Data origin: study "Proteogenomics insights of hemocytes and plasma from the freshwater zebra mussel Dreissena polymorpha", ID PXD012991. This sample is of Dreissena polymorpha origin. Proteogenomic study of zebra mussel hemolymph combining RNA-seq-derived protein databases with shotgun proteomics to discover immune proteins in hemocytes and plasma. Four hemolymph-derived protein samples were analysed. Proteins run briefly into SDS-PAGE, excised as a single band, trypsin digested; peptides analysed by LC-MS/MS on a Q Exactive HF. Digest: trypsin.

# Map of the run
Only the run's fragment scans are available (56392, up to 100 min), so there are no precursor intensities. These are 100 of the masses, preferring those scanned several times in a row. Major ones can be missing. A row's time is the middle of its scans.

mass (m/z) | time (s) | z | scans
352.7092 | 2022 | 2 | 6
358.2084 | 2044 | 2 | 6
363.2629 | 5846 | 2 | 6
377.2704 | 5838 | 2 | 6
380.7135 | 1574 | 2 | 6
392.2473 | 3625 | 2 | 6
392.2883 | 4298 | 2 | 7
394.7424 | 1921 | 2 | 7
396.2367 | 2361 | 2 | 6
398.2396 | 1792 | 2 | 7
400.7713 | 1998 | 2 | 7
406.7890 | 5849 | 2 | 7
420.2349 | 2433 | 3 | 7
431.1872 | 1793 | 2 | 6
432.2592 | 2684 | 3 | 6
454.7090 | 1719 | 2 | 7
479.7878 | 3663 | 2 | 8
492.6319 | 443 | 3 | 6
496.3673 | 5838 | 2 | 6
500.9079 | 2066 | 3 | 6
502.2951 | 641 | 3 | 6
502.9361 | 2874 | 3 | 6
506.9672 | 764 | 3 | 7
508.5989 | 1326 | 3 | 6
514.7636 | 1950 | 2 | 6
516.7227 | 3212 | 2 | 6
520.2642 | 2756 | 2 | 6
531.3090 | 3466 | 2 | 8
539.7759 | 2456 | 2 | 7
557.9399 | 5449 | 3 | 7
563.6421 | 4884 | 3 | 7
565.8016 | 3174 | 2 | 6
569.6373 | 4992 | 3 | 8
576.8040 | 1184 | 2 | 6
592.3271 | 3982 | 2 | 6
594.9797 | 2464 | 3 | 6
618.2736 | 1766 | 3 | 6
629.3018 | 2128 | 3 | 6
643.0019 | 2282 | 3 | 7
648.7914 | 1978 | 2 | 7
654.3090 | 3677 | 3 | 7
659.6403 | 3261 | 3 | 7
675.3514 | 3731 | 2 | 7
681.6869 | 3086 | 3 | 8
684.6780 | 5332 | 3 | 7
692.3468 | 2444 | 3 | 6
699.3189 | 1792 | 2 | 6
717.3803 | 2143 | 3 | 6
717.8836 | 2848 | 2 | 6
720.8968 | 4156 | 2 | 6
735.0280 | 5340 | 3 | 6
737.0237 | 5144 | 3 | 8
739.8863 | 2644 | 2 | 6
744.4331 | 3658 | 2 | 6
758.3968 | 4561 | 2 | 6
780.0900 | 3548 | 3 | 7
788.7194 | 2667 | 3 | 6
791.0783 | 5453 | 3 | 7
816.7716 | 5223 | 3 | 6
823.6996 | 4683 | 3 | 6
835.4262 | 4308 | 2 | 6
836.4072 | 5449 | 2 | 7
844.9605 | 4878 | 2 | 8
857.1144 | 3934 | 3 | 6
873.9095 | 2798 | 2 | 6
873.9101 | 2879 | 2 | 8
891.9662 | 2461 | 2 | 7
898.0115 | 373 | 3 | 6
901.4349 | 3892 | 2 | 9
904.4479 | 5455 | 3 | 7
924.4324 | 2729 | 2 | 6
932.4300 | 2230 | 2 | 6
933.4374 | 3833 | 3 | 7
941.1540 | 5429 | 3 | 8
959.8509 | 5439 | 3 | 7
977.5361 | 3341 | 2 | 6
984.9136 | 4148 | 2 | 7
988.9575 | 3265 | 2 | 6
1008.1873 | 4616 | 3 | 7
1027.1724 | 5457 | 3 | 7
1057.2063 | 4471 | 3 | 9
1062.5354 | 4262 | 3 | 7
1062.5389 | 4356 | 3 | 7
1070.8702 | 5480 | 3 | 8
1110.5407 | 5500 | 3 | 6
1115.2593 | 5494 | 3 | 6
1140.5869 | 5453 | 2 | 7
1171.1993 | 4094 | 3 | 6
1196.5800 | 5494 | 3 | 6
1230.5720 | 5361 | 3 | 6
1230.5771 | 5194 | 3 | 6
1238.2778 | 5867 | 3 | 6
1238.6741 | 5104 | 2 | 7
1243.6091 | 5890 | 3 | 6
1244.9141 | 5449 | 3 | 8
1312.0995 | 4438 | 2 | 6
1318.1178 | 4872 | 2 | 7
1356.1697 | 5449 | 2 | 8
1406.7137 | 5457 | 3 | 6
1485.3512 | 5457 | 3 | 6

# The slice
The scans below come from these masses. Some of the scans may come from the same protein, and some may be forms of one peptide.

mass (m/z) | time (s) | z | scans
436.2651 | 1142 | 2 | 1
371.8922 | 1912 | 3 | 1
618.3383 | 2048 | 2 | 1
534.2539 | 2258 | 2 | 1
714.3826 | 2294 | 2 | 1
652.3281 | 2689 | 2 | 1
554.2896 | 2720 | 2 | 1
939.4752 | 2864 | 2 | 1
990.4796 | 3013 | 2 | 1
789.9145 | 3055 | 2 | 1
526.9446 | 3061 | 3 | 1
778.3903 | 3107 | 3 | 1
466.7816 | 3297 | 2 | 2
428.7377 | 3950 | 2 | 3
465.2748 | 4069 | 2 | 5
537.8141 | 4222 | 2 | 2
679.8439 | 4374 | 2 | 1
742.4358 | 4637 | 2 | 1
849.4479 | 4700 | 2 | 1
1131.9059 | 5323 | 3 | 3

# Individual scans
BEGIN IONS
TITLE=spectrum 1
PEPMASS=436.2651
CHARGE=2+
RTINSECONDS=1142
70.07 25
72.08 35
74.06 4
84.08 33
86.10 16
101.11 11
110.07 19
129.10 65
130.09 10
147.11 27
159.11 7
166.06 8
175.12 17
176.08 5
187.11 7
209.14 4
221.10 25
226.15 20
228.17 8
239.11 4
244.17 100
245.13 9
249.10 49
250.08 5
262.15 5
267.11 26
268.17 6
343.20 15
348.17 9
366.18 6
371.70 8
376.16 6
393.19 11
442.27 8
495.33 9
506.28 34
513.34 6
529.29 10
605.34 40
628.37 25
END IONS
Best hit: VSVKVDPK (95%)
Source protein: Aconitate hydratase, mitochondrial (DPMN_035060, A0A9D4RML8)
Annotated peaks: 147.11 is y_1, 244.17 is y_2, 187.11 is b_2, 513.34 is b_5, 628.37 is b_6, 129.10 is y_1-H2O, 130.09 is y_1-NH3, 226.15 is y_2-H2O, 268.17 is b_3-H2O, 495.33 is b_5-H2O, 159.11 is a_2, 343.20 is internal-KVD, 442.27 is internal-VKVD, 70.07 is imm. P, 72.08 is imm. V, 84.08 is imm. K-NH3, 101.11 is imm. K

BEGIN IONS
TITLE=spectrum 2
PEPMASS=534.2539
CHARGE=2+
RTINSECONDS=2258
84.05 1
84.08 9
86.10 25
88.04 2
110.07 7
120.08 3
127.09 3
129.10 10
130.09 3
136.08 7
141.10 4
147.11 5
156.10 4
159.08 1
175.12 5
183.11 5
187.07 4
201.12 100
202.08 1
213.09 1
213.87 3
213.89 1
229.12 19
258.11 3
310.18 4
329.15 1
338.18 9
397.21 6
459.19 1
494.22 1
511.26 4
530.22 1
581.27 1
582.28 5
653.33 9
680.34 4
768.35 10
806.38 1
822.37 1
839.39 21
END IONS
Best hit: DIADAANSYK (99%)
Source protein: Aconitate hydratase, mitochondrial (DPMN_035060, A0A9D4RML8)
Annotated peaks: 147.11 is y_1, 310.18 is y_2, 397.21 is y_3, 511.26 is y_4, 653.33 is y_6, 768.35 is y_7, 839.39 is y_8, 229.12 is b_2, 129.10 is y_1-H2O, 130.09 is y_1-NH3, 494.22 is y_4-NH3, 88.04 is a_1, 201.12 is a_2, 159.08 is internal-AD-CO, 187.07 is internal-AD, 202.08 is internal-NS, 258.11 is internal-ADA, 329.15 is internal-ADAA, 84.08 is imm. K-NH3, 86.10 is imm. L/I, 136.08 is imm. Y

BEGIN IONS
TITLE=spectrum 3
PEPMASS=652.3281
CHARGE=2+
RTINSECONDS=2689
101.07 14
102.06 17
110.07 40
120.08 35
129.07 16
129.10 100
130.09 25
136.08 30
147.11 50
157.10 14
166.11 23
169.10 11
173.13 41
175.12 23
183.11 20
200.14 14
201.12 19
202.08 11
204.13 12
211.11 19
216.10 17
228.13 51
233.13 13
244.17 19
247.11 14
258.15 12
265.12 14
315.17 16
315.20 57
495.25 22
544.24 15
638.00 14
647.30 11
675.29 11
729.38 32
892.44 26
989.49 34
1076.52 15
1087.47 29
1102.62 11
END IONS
Best hit: LNSPYGDELPAK (99%)
Source protein: Aconitate hydratase, mitochondrial (DPMN_035060, A0A9D4RML8)
Annotated peaks: 147.11 is y_1, 315.20 is y_3, 729.38 is y_7, 892.44 is y_8, 989.49 is y_9, 495.25 is y_9^2, 1076.52 is y_10, 228.13 is b_2, 315.17 is b_3, 129.10 is y_1-H2O, 130.09 is y_1-NH3, 201.12 is y_2-NH3, 211.11 is b_2-NH3, 200.14 is a_2, 169.10 is internal-PA, 202.08 is internal-NS, 102.06 is imm. E, 136.08 is imm. Y

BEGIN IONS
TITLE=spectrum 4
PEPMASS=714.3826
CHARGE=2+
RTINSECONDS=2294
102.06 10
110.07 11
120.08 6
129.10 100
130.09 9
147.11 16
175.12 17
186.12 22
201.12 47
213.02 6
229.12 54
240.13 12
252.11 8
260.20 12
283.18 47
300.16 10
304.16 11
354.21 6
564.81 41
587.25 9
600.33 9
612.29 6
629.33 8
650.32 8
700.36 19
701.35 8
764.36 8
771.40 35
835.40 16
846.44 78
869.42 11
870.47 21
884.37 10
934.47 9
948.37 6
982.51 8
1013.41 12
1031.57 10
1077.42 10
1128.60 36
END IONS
Best hit: DLAPGKPVTC(cam)EIK (99%)
Source protein: Aconitate hydratase, mitochondrial (DPMN_035060, A0A9D4RML8)
Annotated peaks: 147.11 is y_1, 260.20 is y_2, 650.32 is y_5, 846.44 is y_7, 1128.60 is y_10, 564.81 is y_10^2, 600.33 is y_11^2, 229.12 is b_2, 300.16 is b_3, 129.10 is y_1-H2O, 130.09 is y_1-NH3, 201.12 is a_2, 186.12 is internal-GK, 283.18 is internal-PGK, 354.21 is internal-APGK, 587.25 is internal-PVTC(cam)E, 102.06 is imm. E
Likely also present: ERM(ox)EEQEEKVAAM(ox)LEER/3 at m/z 713.66, with 175.12 is y_1, 304.16 is y_2, 764.36 is y_6, 835.40 is y_7, 934.47 is y_8, 948.37 is b_7, 1077.42 is b_8

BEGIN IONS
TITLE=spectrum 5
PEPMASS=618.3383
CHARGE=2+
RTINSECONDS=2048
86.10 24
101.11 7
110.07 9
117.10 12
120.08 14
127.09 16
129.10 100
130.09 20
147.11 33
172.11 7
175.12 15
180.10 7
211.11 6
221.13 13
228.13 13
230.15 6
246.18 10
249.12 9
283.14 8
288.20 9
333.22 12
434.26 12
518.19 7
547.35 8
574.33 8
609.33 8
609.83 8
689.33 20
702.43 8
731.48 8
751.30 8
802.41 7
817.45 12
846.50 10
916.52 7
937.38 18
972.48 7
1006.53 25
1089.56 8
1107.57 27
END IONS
Best hit: KTC(cam)DALLTSVK (99%)
Source protein: proton-translocating NAD(P)(+) transhydrogenase (DPMN_022561, A0A9D4SBT4)
Annotated peaks: 147.11 is y_1, 246.18 is y_2, 333.22 is y_3, 434.26 is y_4, 547.35 is y_5, 846.50 is y_8, 1006.53 is y_9, 1107.57 is y_10, 230.15 is b_2, 689.33 is b_6, 802.41 is b_7, 1089.56 is b_10, 129.10 is y_1-H2O, 130.09 is y_1-NH3, 972.48 is b_9-H2O, 101.11 is a_1, 609.33 is p-H2O^2, 609.83 is p-NH3^2, 86.10 is imm. L/I

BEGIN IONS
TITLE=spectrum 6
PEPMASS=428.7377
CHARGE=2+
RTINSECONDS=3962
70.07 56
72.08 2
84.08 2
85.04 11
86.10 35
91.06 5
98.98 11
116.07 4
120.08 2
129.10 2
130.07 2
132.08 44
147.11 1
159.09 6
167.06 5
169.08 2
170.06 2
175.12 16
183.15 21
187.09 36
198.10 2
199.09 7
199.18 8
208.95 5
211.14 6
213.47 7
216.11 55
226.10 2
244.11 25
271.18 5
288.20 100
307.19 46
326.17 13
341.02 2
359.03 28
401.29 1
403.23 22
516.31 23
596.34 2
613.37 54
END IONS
Best hit: GWPLDIR (99%)
Source protein: Aconitate hydratase, mitochondrial (DPMN_035060, A0A9D4RML8)
Annotated peaks: 175.12 is y_1, 288.20 is y_2, 403.23 is y_3, 516.31 is y_4, 613.37 is y_5, 307.19 is y_5^2, 244.11 is b_2, 271.18 is y_2-NH3, 596.34 is y_5-NH3, 226.10 is b_2-H2O, 216.11 is a_2, 183.15 is internal-PL-CO, 211.14 is internal-PL, 326.17 is internal-PLD, 70.07 is imm. P, 86.10 is imm. L/I, 159.09 is imm. W

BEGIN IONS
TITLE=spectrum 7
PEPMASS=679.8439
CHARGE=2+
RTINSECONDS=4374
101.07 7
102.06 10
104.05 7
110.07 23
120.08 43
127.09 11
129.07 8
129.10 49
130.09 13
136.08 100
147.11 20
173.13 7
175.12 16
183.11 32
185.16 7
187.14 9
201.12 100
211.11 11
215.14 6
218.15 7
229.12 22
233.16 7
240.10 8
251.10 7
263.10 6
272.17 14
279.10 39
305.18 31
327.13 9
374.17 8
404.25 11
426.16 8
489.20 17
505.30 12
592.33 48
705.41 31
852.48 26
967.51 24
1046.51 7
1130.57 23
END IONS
Best hit: EVYDFLSTVSAK (99%)
Source protein: Aconitate hydratase, mitochondrial (DPMN_035060, A0A9D4RML8)
Annotated peaks: 147.11 is y_1, 218.15 is y_2, 305.18 is y_3, 404.25 is y_4, 505.30 is y_5, 592.33 is y_6, 705.41 is y_7, 852.48 is y_8, 967.51 is y_9, 1130.57 is y_10, 229.12 is b_2, 129.10 is y_1-H2O, 130.09 is y_1-NH3, 211.11 is b_2-H2O, 374.17 is b_3-H2O, 489.20 is b_4-H2O, 102.06 is a_1, 201.12 is a_2, 251.10 is internal-YD-CO, 263.10 is internal-DF, 279.10 is internal-YD, 426.16 is internal-YDF, 120.08 is imm. F, 136.08 is imm. Y

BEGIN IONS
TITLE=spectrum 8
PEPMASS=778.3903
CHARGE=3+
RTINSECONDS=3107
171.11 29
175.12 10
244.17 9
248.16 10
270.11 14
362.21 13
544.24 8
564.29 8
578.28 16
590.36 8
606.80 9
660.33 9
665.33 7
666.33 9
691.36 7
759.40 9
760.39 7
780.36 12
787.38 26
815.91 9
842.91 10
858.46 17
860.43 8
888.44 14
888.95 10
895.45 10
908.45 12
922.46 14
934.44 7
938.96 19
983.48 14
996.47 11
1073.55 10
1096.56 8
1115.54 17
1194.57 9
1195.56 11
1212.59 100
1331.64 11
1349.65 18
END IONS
Best hit: VAM(ox)SLLEPDQHIDYDKISSR (90%)
Source protein: Aconitate hydratase, mitochondrial (DPMN_035060, A0A9D4RML8)
Annotated peaks: 175.12 is y_1, 590.36 is y_5, 983.48 is y_8, 1096.56 is y_9, 787.38 is y_13^2, 908.45 is y_15^2, 171.11 is b_2, 760.39 is b_7

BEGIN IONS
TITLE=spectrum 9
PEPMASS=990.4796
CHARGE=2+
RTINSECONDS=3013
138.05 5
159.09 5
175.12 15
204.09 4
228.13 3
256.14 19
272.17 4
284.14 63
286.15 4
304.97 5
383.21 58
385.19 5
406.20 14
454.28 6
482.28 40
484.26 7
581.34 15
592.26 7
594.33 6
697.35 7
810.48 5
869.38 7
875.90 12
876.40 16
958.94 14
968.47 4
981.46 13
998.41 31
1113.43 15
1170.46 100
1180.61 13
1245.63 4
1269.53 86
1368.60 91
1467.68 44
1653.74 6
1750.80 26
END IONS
Best hit: KTPWVVVGDENYGEGSSR (99%)
Source protein: Aconitate hydratase, mitochondrial (DPMN_035060, A0A9D4RML8)
Annotated peaks: 175.12 is y_1, 406.20 is y_4, 592.26 is y_6, 869.38 is y_8, 998.41 is y_9, 1113.43 is y_10, 1170.46 is y_11, 1269.53 is y_12, 1368.60 is y_13, 1467.68 is y_14, 1653.74 is y_15, 1750.80 is y_16, 875.90 is y_16^2, 810.48 is b_7, 594.33 is b_5-H2O, 981.46 is p-H2O^2, 256.14 is internal-PW-CO, 284.14 is internal-PW, 286.15 is internal-WV, 383.21 is internal-PWV, 385.19 is internal-TPW, 482.28 is internal-PWVV, 581.34 is internal-PWVVV, 159.09 is imm. W, 876.40 is y_16^2 iso1

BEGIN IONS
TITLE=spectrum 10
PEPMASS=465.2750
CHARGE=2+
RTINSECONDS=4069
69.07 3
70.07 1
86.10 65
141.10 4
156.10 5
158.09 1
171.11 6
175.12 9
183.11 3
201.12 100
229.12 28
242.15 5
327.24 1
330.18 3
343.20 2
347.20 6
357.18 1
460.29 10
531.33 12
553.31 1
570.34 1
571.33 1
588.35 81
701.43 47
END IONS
Best hit: DIIGALTAR (99%)
Source protein: Uncharacterized protein (DPMN_039097, A0A9D4RP99)
Annotated peaks: 175.12 is y_1, 347.20 is y_3, 460.29 is y_4, 531.33 is y_5, 588.35 is y_6, 701.43 is y_7, 229.12 is b_2, 158.09 is y_1-NH3, 330.18 is y_3-NH3, 570.34 is y_6-H2O, 201.12 is a_2, 171.11 is internal-IG, 242.15 is internal-IGA, 343.20 is internal-GALT, 86.10 is imm. L/I

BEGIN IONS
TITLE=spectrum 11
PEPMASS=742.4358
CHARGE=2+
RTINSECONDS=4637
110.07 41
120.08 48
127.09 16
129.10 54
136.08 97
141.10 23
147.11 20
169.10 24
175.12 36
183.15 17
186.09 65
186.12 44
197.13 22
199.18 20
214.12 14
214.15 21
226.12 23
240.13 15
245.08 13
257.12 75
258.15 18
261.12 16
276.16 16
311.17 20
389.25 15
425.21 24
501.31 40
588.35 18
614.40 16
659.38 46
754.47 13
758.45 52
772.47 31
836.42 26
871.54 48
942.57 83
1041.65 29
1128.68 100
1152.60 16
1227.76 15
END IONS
Best hit: ANAVSVALVAQALTR (99%)
Source protein: Band 7 domain-containing protein (DPMN_116482, A0A9D4KNN3)
Annotated peaks: 175.12 is y_1, 389.25 is y_3, 588.35 is y_5, 659.38 is y_6, 758.45 is y_7, 871.54 is y_8, 942.57 is y_9, 1041.65 is y_10, 1128.68 is y_11, 186.09 is b_2, 257.12 is b_3, 425.21 is b_5-H2O, 240.13 is internal-AVS-H2O, 258.15 is internal-AVS

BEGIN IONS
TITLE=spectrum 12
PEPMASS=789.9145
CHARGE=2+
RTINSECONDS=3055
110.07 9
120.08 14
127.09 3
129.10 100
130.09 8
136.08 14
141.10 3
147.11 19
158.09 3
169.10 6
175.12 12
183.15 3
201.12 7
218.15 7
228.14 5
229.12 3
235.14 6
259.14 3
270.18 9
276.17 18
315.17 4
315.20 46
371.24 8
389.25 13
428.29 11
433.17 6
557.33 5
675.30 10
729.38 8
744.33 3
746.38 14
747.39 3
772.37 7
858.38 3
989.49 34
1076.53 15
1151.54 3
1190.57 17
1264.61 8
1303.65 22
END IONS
Compared with scan 3, the neutral mass is about 275.17 Da heavier. The peaks in common include scan 3's y_1, y_3, y_7, y_9 and y_10.
Best hit: FKLNSPYGDELPAK (99%)
Source protein: Aconitate hydratase, mitochondrial (DPMN_035060, A0A9D4RML8)
Annotated peaks: 147.11 is y_1, 218.15 is y_2, 315.20 is y_3, 428.29 is y_4, 557.33 is y_5, 729.38 is y_7, 989.49 is y_9, 1076.53 is y_10, 1190.57 is y_11, 1303.65 is y_12, 276.17 is b_2, 389.25 is b_3, 1151.54 is b_10, 1264.61 is b_11, 129.10 is y_1-H2O, 130.09 is y_1-NH3, 201.12 is y_2-NH3, 259.14 is b_2-NH3, 371.24 is b_3-H2O, 141.10 is internal-PA-CO, 169.10 is internal-PA, 228.14 is internal-LN, 315.17 is internal-LNS, 433.17 is internal-PYGD, 675.30 is internal-PYGDEL, 120.08 is imm. F, 136.08 is imm. Y

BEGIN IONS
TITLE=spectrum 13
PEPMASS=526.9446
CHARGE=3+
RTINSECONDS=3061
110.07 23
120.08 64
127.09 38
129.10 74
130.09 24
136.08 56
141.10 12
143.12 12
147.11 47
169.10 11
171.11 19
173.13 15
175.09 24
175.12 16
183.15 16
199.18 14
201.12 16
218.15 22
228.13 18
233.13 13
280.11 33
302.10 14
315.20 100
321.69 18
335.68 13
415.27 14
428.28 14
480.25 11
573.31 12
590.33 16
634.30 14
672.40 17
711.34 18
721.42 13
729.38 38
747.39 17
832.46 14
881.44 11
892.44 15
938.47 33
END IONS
The same neutral mass as scan 12, in a different charge state and at about the same time. The peaks in common include that scan's y_1, y_2, y_3, y_4 and y_7.
Best hit: FKLNSPYGDELPAK (99%)
Source protein: Aconitate hydratase, mitochondrial (DPMN_035060, A0A9D4RML8)
Annotated peaks: 147.11 is y_1, 218.15 is y_2, 315.20 is y_3, 428.28 is y_4, 729.38 is y_7, 892.44 is y_8, 590.33 is b_5, 129.10 is y_1-H2O, 130.09 is y_1-NH3, 201.12 is y_2-NH3, 335.68 is b_6-NH3^2, 141.10 is internal-PA-CO, 169.10 is internal-PA, 228.13 is internal-LN, 302.10 is internal-GDE, 120.08 is imm. F, 136.08 is imm. Y

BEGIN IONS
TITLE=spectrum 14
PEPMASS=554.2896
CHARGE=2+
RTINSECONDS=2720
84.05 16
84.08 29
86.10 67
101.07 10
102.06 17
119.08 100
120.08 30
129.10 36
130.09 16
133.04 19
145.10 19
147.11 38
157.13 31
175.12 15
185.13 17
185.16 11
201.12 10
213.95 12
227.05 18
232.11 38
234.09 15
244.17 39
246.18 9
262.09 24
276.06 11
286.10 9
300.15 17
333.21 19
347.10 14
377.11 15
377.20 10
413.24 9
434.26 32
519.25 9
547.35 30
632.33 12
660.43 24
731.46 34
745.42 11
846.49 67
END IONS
Compared with scan 5, this peptide measures about 128.10 Da lighter. The peaks in common include scan 5's y_1, y_2, y_3, y_4, y_5 and y_8.
Best hit: TC(cam)DALLTSVK (99%)
Source protein: proton-translocating NAD(P)(+) transhydrogenase (DPMN_022561, A0A9D4SBT4)
Annotated peaks: 147.11 is y_1, 246.18 is y_2, 333.21 is y_3, 434.26 is y_4, 547.35 is y_5, 660.43 is y_6, 731.46 is y_7, 846.49 is y_8, 262.09 is b_2, 377.11 is b_3, 129.10 is y_1-H2O, 130.09 is y_1-NH3, 234.09 is a_2, 157.13 is internal-AL-CO, 185.13 is internal-AL, 276.06 is internal-C(cam)D, 300.15 is internal-DAL, 347.10 is internal-C(cam)DA, 413.24 is internal-DALL, 84.08 is imm. K-NH3, 86.10 is imm. L/I, 133.04 is imm. C(cam)

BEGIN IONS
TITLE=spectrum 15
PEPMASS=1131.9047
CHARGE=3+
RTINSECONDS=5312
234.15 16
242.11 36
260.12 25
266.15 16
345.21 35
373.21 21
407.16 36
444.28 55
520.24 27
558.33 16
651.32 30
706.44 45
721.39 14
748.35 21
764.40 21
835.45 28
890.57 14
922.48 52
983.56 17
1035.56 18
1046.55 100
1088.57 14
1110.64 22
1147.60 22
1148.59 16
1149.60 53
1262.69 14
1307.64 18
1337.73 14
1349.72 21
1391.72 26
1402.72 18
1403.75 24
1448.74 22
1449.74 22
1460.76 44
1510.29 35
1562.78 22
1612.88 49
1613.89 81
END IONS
Best hit: YDQIIDINLDTLEPSVNGPFTPDLYNPISK isolated at M+2 (85%)
Source protein: Aconitate hydratase, mitochondrial (DPMN_035060, A0A9D4RML8)
Annotated peaks: 234.15 is y_2, 444.28 is y_4, 558.33 is y_5, 721.39 is y_6, 1046.55 is y_9, 1147.60 is y_10, 1391.72 is y_12, 1448.74 is y_13, 1562.78 is y_14, 407.16 is b_3, 520.24 is b_4, 748.35 is b_6, 1088.57 is b_9, 1449.74 is y_13 iso1

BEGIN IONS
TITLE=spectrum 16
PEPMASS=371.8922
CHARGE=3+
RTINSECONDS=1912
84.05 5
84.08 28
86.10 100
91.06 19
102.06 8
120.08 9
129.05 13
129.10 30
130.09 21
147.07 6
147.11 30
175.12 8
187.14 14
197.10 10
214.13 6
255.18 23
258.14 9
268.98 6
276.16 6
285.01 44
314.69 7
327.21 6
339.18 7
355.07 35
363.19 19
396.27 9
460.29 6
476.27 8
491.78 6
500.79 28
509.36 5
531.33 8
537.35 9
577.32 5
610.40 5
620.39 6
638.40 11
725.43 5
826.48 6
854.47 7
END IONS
Best hit: LGRPLTLSEK (99%)
Source protein: Aconitate hydratase, mitochondrial (DPMN_035060, A0A9D4RML8)
Annotated peaks: 147.11 is y_1, 276.16 is y_2, 363.19 is y_3, 476.27 is y_4, 577.32 is y_5, 500.79 is y_9^2, 327.21 is b_3, 537.35 is b_5, 638.40 is b_6, 129.10 is y_1-H2O, 130.09 is y_1-NH3, 258.14 is y_2-H2O, 491.78 is y_9-H2O^2, 620.39 is b_6-H2O, 509.36 is a_5, 610.40 is a_6, 214.13 is internal-GR, 84.05 is imm. E-H2O, 84.08 is imm. K-NH3, 86.10 is imm. L/I, 102.06 is imm. E

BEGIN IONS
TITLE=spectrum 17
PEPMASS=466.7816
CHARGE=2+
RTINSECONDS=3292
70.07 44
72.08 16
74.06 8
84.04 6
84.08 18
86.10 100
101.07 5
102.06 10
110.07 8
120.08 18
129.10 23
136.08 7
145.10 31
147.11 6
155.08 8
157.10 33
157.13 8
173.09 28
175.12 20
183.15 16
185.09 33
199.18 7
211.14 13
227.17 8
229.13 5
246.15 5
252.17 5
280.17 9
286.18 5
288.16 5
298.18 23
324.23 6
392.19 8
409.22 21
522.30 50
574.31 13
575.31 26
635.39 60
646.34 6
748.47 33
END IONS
Best hit: SPLLIYAR (99%)
Source protein: Uncharacterized protein (DPMN_039097, A0A9D4RP99)
Annotated peaks: 175.12 is y_1, 246.15 is y_2, 409.22 is y_3, 522.30 is y_4, 635.39 is y_5, 748.47 is y_6, 185.09 is b_2, 298.18 is b_3, 229.13 is y_2-NH3, 392.19 is y_3-NH3, 280.17 is b_3-H2O, 157.10 is a_2, 183.15 is internal-PL-CO, 199.18 is internal-LL-CO, 211.14 is internal-PL, 227.17 is internal-LL, 324.23 is internal-PLL, 70.07 is imm. P, 86.10 is imm. L/I, 136.08 is imm. Y

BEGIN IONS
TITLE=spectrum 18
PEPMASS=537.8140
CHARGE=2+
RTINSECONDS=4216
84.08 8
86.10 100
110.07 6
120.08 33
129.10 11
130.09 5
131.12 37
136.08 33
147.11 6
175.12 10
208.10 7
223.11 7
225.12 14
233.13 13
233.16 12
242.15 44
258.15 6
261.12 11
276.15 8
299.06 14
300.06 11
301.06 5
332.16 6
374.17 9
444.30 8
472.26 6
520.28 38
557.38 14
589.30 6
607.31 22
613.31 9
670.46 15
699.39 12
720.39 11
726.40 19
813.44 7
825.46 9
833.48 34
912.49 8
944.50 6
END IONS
Best hit: LQLLSPFEK (99%)
Source protein: Aconitate hydratase, mitochondrial (DPMN_035060, A0A9D4RML8)
Annotated peaks: 147.11 is y_1, 276.15 is y_2, 520.28 is y_4, 607.31 is y_5, 720.39 is y_6, 833.48 is y_7, 242.15 is b_2, 129.10 is y_1-H2O, 130.09 is y_1-NH3, 258.15 is y_2-H2O, 589.30 is y_5-H2O, 944.50 is y_8-NH3, 472.26 is y_8-H2O^2, 225.12 is b_2-NH3, 332.16 is internal-SPF, 84.08 is imm. K-NH3, 86.10 is imm. L/I, 120.08 is imm. F

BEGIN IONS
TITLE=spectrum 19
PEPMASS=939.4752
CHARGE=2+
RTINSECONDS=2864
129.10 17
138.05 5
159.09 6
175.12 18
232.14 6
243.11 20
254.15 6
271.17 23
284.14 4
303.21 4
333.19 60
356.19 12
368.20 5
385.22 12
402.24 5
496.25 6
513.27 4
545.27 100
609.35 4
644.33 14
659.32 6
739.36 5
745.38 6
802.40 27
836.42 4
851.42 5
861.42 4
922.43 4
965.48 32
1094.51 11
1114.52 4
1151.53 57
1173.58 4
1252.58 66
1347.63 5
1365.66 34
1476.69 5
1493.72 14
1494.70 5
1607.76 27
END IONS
Best hit: VK(carb)NQLTGEYGTVPDTGR (75%) / (carb)-VKNQLTGEYGTVPDTGR (10%)
Source protein: Aconitate hydratase, mitochondrial (DPMN_035060, A0A9D4RML8)
Annotated peaks (top candidate): 175.12 is y_1, 232.14 is y_2, 333.19 is y_3, 545.27 is y_5, 644.33 is y_6, 745.38 is y_7, 802.40 is y_8, 965.48 is y_9, 1094.51 is y_10, 1151.53 is y_11, 1252.58 is y_12, 1365.66 is y_13, 1493.72 is y_14, 1607.76 is y_15, 271.17 is b_2, 385.22 is b_3, 513.27 is b_4, 1476.69 is y_14-NH3, 254.15 is b_2-NH3, 368.20 is b_3-NH3, 496.25 is b_4-NH3, 243.11 is internal-NQ, 356.19 is internal-NQL

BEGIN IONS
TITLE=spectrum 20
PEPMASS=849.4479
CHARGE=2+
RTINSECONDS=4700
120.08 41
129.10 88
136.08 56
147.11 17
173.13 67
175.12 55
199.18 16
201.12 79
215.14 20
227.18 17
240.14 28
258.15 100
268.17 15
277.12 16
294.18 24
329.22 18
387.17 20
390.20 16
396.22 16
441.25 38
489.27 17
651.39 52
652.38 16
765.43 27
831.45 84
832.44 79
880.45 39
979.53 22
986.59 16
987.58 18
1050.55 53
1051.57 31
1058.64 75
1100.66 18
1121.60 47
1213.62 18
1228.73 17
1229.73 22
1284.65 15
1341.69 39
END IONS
Best hit: SLGVGYAAVDNPIFFK (99%)
Source protein: proton-translocating NAD(P)(+) transhydrogenase (DPMN_022561, A0A9D4SBT4)
Annotated peaks: 147.11 is y_1, 294.18 is y_2, 441.25 is y_3, 651.39 is y_5, 765.43 is y_6, 880.45 is y_7, 979.53 is y_8, 1050.55 is y_9, 1121.60 is y_10, 1284.65 is y_11, 1341.69 is y_12, 201.12 is b_2, 258.15 is b_3, 129.10 is y_1-H2O, 240.14 is b_3-H2O, 396.22 is b_5-H2O, 173.13 is a_2, 120.08 is imm. F, 136.08 is imm. Y

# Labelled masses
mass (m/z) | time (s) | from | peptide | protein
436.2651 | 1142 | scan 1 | VSVKVDPK | Aconitate hydratase, mitochondrial (A0A9D4RML8)
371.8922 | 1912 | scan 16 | LGRPLTLSEK | Aconitate hydratase, mitochondrial (A0A9D4RML8)
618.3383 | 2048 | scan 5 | KTC(cam)DALLTSVK | proton-translocating NAD(P)(+) transhydrogenase (A0A9D4SBT4)
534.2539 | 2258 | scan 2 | DIADAANSYK | Aconitate hydratase, mitochondrial (A0A9D4RML8)
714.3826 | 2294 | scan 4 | DLAPGKPVTC(cam)EIK | Aconitate hydratase, mitochondrial (A0A9D4RML8)
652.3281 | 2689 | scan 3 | LNSPYGDELPAK | Aconitate hydratase, mitochondrial (A0A9D4RML8)
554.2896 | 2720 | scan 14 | TC(cam)DALLTSVK | proton-translocating NAD(P)(+) transhydrogenase (A0A9D4SBT4)
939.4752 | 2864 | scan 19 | VK(carb)NQLTGEYGTVPDTGR (site uncertain) | Aconitate hydratase, mitochondrial (A0A9D4RML8)
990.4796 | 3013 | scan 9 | KTPWVVVGDENYGEGSSR | Aconitate hydratase, mitochondrial (A0A9D4RML8)
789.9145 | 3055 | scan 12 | FKLNSPYGDELPAK | Aconitate hydratase, mitochondrial (A0A9D4RML8)
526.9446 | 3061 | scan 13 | FKLNSPYGDELPAK | Aconitate hydratase, mitochondrial (A0A9D4RML8)
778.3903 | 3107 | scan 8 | VAM(ox)SLLEPDQHIDYDKISSR | Aconitate hydratase, mitochondrial (A0A9D4RML8)
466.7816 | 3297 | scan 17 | SPLLIYAR | Uncharacterized protein (A0A9D4RP99)
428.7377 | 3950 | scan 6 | GWPLDIR | Aconitate hydratase, mitochondrial (A0A9D4RML8)
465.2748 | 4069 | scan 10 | DIIGALTAR | Uncharacterized protein (A0A9D4RP99)
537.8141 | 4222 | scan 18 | LQLLSPFEK | Aconitate hydratase, mitochondrial (A0A9D4RML8)
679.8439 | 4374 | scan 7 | EVYDFLSTVSAK | Aconitate hydratase, mitochondrial (A0A9D4RML8)
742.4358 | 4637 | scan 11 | ANAVSVALVAQALTR | Band 7 domain-containing protein (A0A9D4KNN3)
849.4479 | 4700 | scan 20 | SLGVGYAAVDNPIFFK | proton-translocating NAD(P)(+) transhydrogenase (A0A9D4SBT4)
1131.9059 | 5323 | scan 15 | YDQIIDINLDTLEPSVNGPFTPDLYNPISK isolated at M+2 | Aconitate hydratase, mitochondrial (A0A9D4RML8)

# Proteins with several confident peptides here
- Scans 1, 2, 3, 4, 6, 7, 8, 9, 12, 13, 15, 16, 18 and 19: 13 peptides of Aconitate hydratase, mitochondrial (DPMN_035060, A0A9D4RML8). These scans cover residues 59-78, 86-95, 176-187, 341-350, 361-390, 399-405, 549-562, 581-588, 592-600, 659-675, 681-698 and 758-770 of its 808 residues.
- Scans 5, 14 and 20: 3 peptides of proton-translocating NAD(P)(+) transhydrogenase (DPMN_022561, A0A9D4SBT4). These scans cover residues 139-154 and 166-176 of its 181 residues.
- Scans 10 and 17: 2 peptides of Uncharacterized protein (DPMN_039097, A0A9D4RP99). These scans cover residues 49-56 and 95-103 of its 128 residues.